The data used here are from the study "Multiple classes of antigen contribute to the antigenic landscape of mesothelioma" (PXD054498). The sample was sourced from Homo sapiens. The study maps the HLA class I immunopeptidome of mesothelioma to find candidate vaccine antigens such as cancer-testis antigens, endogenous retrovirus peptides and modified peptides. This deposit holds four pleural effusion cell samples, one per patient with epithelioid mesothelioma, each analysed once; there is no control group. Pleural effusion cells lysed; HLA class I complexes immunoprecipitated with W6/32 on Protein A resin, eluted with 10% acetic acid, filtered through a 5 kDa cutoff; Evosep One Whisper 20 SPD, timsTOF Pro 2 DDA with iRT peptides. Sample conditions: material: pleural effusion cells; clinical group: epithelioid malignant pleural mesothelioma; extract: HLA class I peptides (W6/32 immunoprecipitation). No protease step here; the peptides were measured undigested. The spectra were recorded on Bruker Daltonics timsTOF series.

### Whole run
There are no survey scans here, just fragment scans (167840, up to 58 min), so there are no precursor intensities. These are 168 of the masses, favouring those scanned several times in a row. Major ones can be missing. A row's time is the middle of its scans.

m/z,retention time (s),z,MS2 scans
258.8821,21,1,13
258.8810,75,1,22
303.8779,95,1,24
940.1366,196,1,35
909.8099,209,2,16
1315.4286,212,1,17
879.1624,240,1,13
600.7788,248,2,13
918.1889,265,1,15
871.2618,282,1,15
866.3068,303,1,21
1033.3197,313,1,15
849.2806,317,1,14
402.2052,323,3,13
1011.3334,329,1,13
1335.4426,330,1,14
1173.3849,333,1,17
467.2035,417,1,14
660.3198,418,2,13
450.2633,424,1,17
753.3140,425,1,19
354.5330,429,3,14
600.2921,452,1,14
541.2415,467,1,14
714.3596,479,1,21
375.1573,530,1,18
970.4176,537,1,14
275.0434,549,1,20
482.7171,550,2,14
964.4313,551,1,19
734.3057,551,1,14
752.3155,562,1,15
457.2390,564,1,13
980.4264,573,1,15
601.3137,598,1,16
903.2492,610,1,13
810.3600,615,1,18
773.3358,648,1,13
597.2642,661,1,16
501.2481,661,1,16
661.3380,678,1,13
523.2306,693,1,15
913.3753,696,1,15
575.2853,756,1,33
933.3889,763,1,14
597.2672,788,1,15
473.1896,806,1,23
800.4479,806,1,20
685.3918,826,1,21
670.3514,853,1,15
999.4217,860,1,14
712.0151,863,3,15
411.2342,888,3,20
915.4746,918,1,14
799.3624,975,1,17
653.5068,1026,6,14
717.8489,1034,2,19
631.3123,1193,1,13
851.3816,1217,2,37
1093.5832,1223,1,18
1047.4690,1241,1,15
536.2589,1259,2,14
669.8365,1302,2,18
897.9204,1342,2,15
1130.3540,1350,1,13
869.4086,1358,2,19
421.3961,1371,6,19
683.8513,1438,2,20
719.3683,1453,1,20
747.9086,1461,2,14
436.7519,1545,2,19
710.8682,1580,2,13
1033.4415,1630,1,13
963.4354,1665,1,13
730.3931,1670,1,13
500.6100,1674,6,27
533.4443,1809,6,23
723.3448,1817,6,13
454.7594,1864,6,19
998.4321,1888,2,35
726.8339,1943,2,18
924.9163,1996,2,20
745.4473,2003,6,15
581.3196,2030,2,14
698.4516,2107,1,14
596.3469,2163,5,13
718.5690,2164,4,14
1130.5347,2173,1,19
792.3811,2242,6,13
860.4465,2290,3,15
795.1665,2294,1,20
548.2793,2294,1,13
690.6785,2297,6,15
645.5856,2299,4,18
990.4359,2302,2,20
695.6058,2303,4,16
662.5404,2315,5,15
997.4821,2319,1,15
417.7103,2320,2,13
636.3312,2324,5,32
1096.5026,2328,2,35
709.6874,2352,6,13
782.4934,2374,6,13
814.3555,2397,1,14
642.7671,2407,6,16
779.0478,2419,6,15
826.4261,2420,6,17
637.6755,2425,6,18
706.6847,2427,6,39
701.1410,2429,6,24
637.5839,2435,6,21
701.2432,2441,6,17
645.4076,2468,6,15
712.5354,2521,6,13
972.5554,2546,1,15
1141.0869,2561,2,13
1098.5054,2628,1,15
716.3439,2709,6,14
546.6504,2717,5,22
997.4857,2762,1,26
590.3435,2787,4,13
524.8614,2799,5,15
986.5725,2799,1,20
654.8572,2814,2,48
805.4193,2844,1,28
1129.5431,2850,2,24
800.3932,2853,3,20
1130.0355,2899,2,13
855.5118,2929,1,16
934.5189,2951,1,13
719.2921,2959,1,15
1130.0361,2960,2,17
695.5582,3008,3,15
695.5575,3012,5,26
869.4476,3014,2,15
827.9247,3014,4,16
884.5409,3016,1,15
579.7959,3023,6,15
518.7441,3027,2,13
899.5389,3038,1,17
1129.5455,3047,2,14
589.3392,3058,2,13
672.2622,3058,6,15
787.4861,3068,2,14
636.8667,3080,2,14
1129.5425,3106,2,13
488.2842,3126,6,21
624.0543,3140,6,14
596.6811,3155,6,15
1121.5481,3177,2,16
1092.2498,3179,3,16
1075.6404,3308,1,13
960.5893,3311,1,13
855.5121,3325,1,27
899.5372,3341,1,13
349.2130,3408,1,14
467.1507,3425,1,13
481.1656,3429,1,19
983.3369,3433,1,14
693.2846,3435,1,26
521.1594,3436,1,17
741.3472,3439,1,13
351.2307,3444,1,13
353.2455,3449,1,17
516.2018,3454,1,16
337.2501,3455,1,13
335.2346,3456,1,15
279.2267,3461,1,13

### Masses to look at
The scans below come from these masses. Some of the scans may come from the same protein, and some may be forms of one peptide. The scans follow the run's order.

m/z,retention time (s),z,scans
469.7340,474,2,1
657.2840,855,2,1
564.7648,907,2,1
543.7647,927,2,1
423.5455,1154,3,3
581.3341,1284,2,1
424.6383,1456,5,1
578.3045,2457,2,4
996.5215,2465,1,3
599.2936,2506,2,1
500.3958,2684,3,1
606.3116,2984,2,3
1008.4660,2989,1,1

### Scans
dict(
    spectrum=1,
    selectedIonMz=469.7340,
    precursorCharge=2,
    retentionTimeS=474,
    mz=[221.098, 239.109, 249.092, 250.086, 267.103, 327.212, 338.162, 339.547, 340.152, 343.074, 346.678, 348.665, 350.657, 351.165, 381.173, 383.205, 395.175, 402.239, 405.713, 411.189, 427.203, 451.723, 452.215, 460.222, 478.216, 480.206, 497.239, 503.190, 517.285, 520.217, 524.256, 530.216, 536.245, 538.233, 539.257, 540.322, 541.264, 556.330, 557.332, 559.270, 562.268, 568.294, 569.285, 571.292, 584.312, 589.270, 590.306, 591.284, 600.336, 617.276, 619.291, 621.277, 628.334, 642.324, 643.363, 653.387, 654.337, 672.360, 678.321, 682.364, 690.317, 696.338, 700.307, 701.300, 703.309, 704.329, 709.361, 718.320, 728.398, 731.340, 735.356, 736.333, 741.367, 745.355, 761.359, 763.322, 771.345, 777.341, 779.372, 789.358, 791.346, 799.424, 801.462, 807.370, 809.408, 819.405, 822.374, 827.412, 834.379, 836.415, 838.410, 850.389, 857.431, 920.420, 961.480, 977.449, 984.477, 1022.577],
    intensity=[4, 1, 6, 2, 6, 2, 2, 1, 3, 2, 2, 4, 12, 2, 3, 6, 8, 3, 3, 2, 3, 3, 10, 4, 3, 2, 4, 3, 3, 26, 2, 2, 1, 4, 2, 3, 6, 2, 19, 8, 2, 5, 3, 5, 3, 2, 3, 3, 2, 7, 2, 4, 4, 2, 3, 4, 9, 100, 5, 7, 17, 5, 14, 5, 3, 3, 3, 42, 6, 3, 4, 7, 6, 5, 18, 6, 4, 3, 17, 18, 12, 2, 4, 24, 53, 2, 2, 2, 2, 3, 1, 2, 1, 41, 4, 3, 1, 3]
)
Peptide: EHDRPTAL (confidence 99%)
Ion assignments: 239.109 [a2], 249.092 [b2-H2O], 267.103 [b2], 395.175 [b7-H2O++], 520.217 [b4-H2O], 538.233 [b4], 540.322 [y5-NH3], 557.332 [y5], 617.276 [b5-H2O], 654.337 [y6-H2O], 672.360 [y6], 718.320 [b6-H2O], 736.333 [b6], 779.372 [a7], 789.358 [b7-H2O], 807.370 [b7], 809.408 [y7]

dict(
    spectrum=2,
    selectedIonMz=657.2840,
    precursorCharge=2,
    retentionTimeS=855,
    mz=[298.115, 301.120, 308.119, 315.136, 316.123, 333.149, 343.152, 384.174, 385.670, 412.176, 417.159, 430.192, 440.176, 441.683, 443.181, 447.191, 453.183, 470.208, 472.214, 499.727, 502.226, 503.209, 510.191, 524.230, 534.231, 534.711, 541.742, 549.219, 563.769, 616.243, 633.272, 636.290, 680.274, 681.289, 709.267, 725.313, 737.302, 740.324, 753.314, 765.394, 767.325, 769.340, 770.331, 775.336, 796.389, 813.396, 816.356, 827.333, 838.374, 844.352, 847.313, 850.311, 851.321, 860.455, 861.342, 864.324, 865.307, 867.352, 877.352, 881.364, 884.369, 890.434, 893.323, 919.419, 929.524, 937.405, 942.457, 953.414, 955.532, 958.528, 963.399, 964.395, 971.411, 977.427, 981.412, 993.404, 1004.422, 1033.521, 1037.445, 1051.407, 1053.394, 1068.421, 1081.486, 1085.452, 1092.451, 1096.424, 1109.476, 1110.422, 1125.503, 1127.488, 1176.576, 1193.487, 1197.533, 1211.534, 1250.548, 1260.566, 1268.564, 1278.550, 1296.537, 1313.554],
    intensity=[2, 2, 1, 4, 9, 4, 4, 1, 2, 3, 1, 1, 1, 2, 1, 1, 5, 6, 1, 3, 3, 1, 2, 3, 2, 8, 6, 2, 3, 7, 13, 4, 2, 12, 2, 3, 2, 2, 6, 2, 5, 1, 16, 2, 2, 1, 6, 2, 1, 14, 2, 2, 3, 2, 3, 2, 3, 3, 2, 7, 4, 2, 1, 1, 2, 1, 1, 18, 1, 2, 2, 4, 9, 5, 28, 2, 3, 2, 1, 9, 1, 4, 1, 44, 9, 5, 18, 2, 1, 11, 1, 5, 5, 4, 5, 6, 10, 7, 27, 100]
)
Peptide: DINSNHYHQW (confidence 99%)
Ion assignments: 316.123 [y2-NH3], 333.149 [y2], 343.152 [b3], 385.670 [y5++], 412.176 [b4-H2O], 430.192 [b4], 453.183 [y3-NH3], 470.208 [y3], 534.231 [y8-H2O++], 534.711 [y8-NH3++], 616.243 [y4-NH3], 633.272 [y4], 681.289 [b6], 753.314 [y5-NH3], 770.331 [y5], 816.356 [a7], 827.333 [b7-NH3], 844.352 [b7], 867.352 [y6-NH3], 884.369 [y6], 953.414 [y7-H2O], 963.399 [b8-H2O], 964.395 [b8-NH3], 971.411 [y7], 981.412 [b8], 1068.421 [y8-NH3], 1081.486 [a9], 1085.452 [y8], 1092.451 [b9-NH3], 1109.476 [b9], 1313.554 [prec]

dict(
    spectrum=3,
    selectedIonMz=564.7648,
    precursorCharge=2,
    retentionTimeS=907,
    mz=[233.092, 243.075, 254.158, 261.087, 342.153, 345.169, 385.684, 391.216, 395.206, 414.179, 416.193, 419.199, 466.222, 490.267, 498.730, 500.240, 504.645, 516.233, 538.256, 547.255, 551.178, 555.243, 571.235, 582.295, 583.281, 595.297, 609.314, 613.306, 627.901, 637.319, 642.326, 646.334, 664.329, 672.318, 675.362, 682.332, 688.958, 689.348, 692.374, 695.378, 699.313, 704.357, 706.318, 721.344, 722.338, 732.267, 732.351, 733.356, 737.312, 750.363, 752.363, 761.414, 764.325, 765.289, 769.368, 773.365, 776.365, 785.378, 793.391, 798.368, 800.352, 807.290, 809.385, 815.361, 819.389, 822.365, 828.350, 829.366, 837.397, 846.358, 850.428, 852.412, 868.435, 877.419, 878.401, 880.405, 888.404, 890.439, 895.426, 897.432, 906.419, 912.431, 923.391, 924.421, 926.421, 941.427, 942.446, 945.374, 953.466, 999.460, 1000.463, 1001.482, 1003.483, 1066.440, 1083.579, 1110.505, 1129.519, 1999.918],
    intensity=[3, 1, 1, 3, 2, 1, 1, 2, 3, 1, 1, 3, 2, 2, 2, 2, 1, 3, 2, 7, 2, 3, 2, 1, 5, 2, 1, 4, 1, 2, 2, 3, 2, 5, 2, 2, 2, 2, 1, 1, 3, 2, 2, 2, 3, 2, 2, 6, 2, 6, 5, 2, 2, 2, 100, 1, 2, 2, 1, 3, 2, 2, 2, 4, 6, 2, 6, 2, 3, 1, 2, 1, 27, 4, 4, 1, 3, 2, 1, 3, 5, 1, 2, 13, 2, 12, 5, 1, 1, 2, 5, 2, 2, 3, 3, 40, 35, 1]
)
Peptide: EMVPRHSSW (confidence 99%)
Ion assignments: 233.092 [a2], 243.075 [b2-H2O], 254.158 [internal PR], 261.087 [b2], 391.216 [internal PRH], 419.199 [b7++], 500.240 [y8++], 595.297 [b5-H2O], 613.306 [b5], 672.318 [y5], 732.351 [b6-H2O], 750.363 [b6], 769.368 [y6], 819.389 [b7-H2O], 837.397 [b7], 850.428 [y7-H2O], 868.435 [y7], 906.419 [b8-H2O], 924.421 [b8], 999.460 [y8]

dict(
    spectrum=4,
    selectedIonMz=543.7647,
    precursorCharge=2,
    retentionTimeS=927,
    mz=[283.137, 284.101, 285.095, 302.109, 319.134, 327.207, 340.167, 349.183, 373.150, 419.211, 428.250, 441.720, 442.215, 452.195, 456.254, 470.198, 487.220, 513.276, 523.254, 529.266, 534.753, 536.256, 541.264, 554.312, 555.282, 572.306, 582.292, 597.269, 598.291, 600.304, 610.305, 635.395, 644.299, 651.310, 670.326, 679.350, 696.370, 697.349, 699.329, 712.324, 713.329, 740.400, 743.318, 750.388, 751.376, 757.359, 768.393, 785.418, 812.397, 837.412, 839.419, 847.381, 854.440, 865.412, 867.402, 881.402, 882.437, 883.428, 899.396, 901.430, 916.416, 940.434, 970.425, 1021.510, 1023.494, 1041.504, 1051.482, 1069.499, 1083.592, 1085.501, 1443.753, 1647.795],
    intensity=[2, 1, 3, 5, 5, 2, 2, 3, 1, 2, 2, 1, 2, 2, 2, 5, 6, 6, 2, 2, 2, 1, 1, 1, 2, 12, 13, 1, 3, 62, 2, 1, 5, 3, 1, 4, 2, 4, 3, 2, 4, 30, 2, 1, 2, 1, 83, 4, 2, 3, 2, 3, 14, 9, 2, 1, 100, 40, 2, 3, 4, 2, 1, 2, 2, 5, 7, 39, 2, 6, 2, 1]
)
Peptide: AVREGSPANW (confidence 99%)
Ion assignments: 283.137 [internal PAN], 302.109 [y2-NH3], 319.134 [y2], 327.207 [b3], 340.167 [b7-H2O++], 349.183 [b7++], 373.150 [y3-NH3], 428.250 [a4], 441.720 [b9++], 456.254 [b4], 470.198 [y4-NH3], 487.220 [y4], 513.276 [b5], 534.753 [prec-H2O++], 572.306 [a6], 582.292 [b6-H2O], 600.304 [b6], 679.350 [b7-H2O], 697.349 [b7], 740.400 [a8], 750.388 [b8-H2O], 751.376 [b8-NH3], 768.393 [b8], 854.440 [a9], 865.412 [b9-NH3], 882.437 [b9], 883.428 [b9 iso1], 899.396 [y8-NH3], 916.416 [y8]

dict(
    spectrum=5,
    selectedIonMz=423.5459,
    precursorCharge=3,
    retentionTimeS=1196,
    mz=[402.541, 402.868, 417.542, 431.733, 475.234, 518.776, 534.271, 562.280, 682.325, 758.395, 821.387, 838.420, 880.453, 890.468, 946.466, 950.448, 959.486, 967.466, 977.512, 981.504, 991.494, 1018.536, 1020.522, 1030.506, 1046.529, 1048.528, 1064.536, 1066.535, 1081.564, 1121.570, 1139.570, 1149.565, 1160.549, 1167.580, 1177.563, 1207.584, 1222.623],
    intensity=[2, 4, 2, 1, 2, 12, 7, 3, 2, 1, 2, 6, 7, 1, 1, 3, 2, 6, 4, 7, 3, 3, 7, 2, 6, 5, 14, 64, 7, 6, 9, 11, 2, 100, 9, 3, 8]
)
Peptide: TTVERRFSSW (confidence 99%)
Ion assignments: 417.542 [prec-H2O+++], 475.234 [y7-H2O++], 682.325 [y5], 821.387 [y6-NH3], 838.420 [y6], 890.468 [b7], 950.448 [y7-NH3], 959.486 [b8-H2O], 967.466 [y7], 977.512 [b8], 1046.529 [b9-H2O], 1048.528 [y8-H2O], 1064.536 [b9], 1066.535 [y8], 1149.565 [y9-H2O], 1167.580 [y9]

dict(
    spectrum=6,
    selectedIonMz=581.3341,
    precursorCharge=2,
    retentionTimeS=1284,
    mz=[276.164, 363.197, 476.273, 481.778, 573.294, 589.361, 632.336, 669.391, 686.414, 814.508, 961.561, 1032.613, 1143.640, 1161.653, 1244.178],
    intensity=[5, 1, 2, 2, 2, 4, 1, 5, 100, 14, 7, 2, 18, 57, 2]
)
Peptide: EAFKPILSTR (confidence 99%)
Ion assignments: 276.164 [y2], 363.197 [y3], 476.273 [y4], 573.294 [b5], 589.361 [y5], 669.391 [y6-NH3], 686.414 [y6], 814.508 [y7], 961.561 [y8], 1032.613 [y9], 1161.653 [prec]

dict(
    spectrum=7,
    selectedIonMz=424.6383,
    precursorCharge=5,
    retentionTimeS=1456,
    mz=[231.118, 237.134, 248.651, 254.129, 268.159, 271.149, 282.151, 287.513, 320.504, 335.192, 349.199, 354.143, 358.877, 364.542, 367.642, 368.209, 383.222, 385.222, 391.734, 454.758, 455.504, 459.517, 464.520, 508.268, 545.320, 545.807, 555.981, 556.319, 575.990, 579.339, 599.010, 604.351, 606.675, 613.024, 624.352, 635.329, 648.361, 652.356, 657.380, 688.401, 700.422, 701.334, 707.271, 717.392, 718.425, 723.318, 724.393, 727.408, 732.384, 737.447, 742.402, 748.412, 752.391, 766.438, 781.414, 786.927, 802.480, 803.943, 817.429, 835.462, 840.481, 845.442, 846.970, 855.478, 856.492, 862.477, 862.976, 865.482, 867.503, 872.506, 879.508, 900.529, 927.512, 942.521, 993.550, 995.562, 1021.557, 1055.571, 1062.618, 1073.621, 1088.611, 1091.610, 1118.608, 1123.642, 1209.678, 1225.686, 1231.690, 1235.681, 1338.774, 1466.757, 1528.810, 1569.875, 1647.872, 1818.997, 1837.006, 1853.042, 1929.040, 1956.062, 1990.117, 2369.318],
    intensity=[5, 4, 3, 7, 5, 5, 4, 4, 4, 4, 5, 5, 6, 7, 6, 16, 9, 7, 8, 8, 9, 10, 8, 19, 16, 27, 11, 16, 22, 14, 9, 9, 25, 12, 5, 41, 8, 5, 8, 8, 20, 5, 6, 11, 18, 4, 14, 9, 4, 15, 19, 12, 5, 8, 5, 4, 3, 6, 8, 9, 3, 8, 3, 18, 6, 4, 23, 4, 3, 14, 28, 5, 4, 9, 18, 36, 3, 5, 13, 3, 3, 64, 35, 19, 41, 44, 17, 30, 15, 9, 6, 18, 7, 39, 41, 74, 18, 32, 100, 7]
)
Peptide: unidentified

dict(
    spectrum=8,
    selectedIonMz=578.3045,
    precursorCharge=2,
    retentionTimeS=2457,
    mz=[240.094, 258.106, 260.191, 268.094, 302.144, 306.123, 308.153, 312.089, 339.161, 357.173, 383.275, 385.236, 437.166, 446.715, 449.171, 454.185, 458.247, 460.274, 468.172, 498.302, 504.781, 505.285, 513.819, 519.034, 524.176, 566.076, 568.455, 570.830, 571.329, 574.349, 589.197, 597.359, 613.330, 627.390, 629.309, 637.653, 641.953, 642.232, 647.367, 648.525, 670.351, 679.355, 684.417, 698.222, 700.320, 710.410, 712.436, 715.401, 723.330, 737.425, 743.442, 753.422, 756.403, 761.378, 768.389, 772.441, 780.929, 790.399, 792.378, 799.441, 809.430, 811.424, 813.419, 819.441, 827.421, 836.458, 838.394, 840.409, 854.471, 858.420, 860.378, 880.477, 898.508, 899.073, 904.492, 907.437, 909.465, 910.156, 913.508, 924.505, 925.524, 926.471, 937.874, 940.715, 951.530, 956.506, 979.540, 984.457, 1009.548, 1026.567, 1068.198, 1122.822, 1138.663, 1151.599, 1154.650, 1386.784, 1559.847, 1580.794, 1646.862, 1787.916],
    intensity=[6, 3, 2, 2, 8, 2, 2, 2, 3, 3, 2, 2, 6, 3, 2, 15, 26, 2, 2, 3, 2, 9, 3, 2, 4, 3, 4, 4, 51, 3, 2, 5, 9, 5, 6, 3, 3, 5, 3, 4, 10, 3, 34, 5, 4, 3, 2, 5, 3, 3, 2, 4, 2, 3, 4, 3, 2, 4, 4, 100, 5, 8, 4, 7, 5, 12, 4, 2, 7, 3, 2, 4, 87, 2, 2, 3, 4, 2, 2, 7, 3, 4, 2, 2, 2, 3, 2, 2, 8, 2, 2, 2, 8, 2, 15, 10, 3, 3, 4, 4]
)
Peptide: EQVDLIRPW (confidence 99%)
Ion assignments: 240.094 [b2-H2O], 258.106 [b2], 302.144 [y2], 339.161 [b3-H2O], 357.173 [b3], 383.275 [internal LIR], 454.185 [b4-H2O], 458.247 [y3], 498.302 [internal DLIR], 504.781 [y8-H2O++], 505.285 [y8-NH3++], 571.329 [y4], 684.417 [y5], 799.441 [y6], 836.458 [b7-H2O], 854.471 [b7], 898.508 [y7], 951.530 [b8], 1009.548 [y8-NH3], 1026.567 [y8]

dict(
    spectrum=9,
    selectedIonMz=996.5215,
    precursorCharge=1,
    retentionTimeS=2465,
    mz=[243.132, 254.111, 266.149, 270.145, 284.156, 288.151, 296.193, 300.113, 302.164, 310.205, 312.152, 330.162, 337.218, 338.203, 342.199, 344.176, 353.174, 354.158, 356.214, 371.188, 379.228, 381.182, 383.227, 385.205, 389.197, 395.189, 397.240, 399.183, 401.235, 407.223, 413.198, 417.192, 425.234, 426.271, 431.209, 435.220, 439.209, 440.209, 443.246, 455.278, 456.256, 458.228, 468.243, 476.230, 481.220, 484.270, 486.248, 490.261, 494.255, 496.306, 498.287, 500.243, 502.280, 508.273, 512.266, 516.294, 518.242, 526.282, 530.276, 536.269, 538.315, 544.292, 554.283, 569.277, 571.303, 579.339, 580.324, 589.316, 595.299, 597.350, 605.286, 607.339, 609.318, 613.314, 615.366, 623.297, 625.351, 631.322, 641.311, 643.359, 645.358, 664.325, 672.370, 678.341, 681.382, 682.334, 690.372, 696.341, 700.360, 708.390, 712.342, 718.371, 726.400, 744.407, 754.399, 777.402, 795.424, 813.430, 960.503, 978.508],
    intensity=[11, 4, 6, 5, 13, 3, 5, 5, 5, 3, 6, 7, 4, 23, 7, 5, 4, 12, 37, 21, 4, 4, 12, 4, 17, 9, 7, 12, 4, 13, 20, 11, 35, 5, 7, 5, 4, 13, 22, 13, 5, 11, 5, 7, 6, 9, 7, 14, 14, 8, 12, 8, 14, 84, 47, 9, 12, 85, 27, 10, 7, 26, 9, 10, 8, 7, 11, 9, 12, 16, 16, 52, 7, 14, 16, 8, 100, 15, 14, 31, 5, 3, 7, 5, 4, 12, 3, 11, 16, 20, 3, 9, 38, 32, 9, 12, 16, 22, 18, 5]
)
Peptide: EIISTVTSF (confidence 99%)
Ion assignments: 243.132 [b2], 270.145 [internal STV-H2O], 284.156 [internal IST-H2O], 288.151 [internal STV], 302.164 [internal IST], 354.158 [y3], 356.214 [b3], 389.197 [internal STVT], 401.235 [internal ISTV], 425.234 [b4-H2O], 435.220 [y4-H2O], 443.246 [b4], 516.294 [a5], 526.282 [b5-H2O], 536.269 [y5-H2O], 544.292 [b5], 554.283 [y5], 615.366 [a6], 623.297 [y6-H2O], 625.351 [b6-H2O], 641.311 [y6], 643.359 [b6], 726.400 [b7-H2O], 744.407 [b7], 754.399 [y7], 813.430 [b8-H2O], 978.508 [prec-H2O]

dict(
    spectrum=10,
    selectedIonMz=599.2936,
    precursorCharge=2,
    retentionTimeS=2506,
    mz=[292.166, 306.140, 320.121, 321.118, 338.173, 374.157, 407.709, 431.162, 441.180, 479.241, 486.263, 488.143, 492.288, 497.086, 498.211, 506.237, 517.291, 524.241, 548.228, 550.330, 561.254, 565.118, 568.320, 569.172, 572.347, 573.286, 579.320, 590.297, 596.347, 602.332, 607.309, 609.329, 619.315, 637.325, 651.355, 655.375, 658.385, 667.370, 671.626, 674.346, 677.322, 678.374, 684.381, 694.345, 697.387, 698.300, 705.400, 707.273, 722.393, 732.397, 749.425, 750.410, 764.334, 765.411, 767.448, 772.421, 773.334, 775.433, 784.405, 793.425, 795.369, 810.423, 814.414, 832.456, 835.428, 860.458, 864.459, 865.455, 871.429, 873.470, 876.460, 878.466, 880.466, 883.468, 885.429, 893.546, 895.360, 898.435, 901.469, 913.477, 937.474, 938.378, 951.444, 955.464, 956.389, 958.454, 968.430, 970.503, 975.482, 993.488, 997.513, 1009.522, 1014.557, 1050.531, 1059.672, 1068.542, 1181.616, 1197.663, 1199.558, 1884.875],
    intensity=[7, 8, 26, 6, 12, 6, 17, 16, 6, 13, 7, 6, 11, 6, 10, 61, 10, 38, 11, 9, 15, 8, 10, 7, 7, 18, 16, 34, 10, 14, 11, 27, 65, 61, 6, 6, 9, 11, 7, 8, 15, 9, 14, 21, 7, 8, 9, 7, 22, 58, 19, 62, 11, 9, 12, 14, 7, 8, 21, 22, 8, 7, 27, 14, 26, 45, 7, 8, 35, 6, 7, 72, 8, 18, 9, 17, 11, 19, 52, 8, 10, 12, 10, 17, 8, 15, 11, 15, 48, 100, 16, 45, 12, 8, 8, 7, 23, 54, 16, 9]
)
Peptide: EAVSHLLQDW (confidence 99%)
Ion assignments: 320.121 [y2], 492.288 [internal HLLQ], 506.237 [b5-H2O], 524.241 [b5], 561.254 [y4], 590.297 [prec-H2O++], 609.329 [a6], 619.315 [b6-H2O], 637.325 [b6], 674.346 [y5], 732.397 [b7-H2O], 750.410 [b7], 860.458 [b8-H2O], 878.466 [b8], 898.435 [y7], 975.482 [b9-H2O], 993.488 [b9], 997.513 [y8], 1050.531 [y9-H2O], 1068.542 [y9]

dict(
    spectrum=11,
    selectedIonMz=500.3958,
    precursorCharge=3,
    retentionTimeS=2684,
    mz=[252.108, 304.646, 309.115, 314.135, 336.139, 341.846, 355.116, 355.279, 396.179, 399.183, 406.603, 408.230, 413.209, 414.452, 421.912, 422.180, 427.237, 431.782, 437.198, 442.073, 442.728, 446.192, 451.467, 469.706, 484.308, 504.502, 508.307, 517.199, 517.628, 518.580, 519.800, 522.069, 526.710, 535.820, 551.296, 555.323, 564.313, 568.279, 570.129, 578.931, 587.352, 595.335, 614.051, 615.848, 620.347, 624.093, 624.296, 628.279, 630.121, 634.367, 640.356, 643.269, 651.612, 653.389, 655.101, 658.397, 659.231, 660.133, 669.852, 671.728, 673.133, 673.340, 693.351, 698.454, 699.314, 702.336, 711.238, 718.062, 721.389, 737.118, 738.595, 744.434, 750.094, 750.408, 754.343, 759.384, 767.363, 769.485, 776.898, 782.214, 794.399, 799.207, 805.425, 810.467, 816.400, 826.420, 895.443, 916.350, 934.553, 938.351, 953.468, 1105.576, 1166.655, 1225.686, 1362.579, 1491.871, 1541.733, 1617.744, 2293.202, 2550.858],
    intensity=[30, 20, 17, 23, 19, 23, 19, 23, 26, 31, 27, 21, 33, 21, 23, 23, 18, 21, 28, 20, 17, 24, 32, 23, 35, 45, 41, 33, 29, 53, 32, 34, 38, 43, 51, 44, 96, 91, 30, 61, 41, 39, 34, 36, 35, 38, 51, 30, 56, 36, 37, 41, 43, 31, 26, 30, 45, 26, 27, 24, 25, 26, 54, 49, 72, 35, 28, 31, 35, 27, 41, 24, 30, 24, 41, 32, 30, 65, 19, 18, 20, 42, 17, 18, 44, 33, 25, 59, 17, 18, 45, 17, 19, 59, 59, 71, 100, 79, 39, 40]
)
Peptide: no confident match

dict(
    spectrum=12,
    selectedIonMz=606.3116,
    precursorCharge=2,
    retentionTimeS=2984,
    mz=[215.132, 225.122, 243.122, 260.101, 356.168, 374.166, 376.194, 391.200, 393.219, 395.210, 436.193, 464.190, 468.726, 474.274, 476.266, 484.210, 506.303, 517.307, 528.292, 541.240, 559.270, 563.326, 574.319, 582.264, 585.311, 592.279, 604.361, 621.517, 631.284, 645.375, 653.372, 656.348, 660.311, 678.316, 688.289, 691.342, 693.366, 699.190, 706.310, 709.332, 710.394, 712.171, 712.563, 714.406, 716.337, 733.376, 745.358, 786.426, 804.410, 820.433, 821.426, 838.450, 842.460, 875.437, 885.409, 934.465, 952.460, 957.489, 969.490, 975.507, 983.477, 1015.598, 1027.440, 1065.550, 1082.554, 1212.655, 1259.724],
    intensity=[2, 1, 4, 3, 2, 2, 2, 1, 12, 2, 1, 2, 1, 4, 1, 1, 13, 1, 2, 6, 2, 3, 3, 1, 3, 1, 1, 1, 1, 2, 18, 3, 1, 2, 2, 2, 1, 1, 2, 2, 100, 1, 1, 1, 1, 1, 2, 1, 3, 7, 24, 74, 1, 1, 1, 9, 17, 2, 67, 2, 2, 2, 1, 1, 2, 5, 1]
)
Peptide: EIMQGFIRAF (confidence 99%)
Ion assignments: 215.132 [a2], 225.122 [b2-H2O], 260.101 [internal MQ], 356.168 [b3-H2O], 374.166 [b3], 376.194 [y3-NH3], 393.219 [y3], 464.190 [internal MQGF], 474.274 [internal GFIR], 484.210 [b4-H2O], 506.303 [y4], 541.240 [b5-H2O], 559.270 [b5], 653.372 [y5], 678.316 [a6], 688.289 [b6-H2O], 693.366 [y6-NH3], 706.310 [b6], 710.394 [y6], 821.426 [y7-NH3], 838.450 [y7], 952.460 [y8-NH3], 957.489 [b8-H2O], 969.490 [y8], 975.507 [b8], 1065.550 [y9-NH3], 1082.554 [y9]

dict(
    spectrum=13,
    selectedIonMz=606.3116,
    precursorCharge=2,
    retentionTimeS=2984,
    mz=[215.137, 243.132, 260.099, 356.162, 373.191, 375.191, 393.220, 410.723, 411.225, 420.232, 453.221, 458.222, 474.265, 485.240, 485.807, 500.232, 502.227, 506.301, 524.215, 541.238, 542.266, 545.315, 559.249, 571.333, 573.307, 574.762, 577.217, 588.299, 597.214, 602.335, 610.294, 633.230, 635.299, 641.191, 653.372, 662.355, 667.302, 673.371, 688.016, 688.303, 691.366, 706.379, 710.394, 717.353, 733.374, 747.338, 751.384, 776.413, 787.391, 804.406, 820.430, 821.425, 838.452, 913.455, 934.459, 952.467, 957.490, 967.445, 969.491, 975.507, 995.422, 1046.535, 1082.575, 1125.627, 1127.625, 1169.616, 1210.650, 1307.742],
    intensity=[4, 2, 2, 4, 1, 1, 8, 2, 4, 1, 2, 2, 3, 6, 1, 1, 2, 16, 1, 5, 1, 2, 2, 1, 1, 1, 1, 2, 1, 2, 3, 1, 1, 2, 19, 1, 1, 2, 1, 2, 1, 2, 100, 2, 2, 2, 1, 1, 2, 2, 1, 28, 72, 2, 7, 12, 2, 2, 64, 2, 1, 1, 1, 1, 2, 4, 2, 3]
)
The same precursor as scan 12 and at about the same time. Recurring here: that scan's b8, y3, y4, y5, y6, y7, y8 and y9.
Peptide: EIMQGFIRAF (confidence 99%)
Ion assignments: 215.137 [a2], 243.132 [b2], 356.162 [b3-H2O], 373.191 [internal IMQ], 393.220 [y3], 502.227 [b4], 506.301 [y4], 541.238 [b5-H2O], 559.249 [b5], 653.372 [y5], 688.303 [b6-H2O], 710.394 [y6], 821.425 [y7-NH3], 838.452 [y7], 952.467 [y8-NH3], 957.490 [b8-H2O], 969.491 [y8], 975.507 [b8], 1046.535 [b9], 1082.575 [y9]

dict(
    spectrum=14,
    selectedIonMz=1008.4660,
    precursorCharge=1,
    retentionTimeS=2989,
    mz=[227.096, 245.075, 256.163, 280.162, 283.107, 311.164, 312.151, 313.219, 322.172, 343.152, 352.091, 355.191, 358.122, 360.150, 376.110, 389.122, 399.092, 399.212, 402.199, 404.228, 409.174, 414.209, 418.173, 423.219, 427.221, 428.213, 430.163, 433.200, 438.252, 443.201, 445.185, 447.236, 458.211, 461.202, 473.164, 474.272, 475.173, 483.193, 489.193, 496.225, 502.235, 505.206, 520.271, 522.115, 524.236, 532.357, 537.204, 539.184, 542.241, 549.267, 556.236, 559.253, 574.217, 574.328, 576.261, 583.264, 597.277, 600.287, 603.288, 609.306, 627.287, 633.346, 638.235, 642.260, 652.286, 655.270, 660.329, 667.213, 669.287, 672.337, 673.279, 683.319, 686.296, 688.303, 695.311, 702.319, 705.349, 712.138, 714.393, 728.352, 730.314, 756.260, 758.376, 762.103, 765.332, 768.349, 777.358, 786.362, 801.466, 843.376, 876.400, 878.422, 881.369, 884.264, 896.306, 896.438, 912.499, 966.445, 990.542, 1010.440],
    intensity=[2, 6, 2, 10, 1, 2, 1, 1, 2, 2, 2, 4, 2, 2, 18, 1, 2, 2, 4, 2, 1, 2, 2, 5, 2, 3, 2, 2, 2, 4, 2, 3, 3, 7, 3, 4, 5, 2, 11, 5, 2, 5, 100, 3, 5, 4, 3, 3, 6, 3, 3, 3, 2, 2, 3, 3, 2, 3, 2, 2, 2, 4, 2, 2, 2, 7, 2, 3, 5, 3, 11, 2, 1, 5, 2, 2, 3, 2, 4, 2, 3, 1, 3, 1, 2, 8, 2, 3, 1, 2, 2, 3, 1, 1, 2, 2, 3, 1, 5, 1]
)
Peptide: EDMIPTVGF (confidence 99%)
Ion assignments: 245.075 [b2], 322.172 [y3], 355.191 [internal PTVG], 360.150 [internal DMI], 376.110 [b3], 423.219 [y4], 461.202 [a4], 489.193 [b4], 520.271 [y5], 633.346 [y6], 669.287 [b6-H2O], 758.376 [a7], 768.349 [b7-H2O], 786.362 [b7], 843.376 [b8]

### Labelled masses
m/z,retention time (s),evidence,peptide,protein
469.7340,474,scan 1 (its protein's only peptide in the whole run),EHDRPTAL,LMO4 (rests on one peptide)
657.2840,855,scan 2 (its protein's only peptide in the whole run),DINSNHYHQW,AGTPBP1 (rests on one peptide)
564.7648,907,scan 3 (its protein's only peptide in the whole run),EMVPRHSSW,STBD1 (rests on one peptide)
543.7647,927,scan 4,AVREGSPANW,ACTL6A
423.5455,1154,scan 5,TTVERRFSSW,ACTL6A
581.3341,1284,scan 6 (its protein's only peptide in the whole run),EAFKPILSTR,PSMG1 (rests on one peptide)
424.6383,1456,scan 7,not assigned,-
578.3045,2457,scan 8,EQVDLIRPW,MDN1
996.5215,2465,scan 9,EIISTVTSF,MDN1
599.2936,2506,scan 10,EAVSHLLQDW,MDN1
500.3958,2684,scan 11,not assigned,-
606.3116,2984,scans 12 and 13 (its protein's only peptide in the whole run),EIMQGFIRAF,PAEP (rests on one peptide)
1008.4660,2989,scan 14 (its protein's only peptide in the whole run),EDMIPTVGF,ARL8A (or a close relative) (rests on one peptide)

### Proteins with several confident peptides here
- Scans 4 and 5: 2 peptides of Actin-like protein 6A (ACTL6A, O96019). These scans cover residues 228-237 and 385-394 of its 429 residues.
- Scans 8, 9 and 10: 3 peptides of Midasin (MDN1, Q9NU22). These scans cover residues 1625-1633, 2106-2114 and 3736-3745 of its 5596 residues.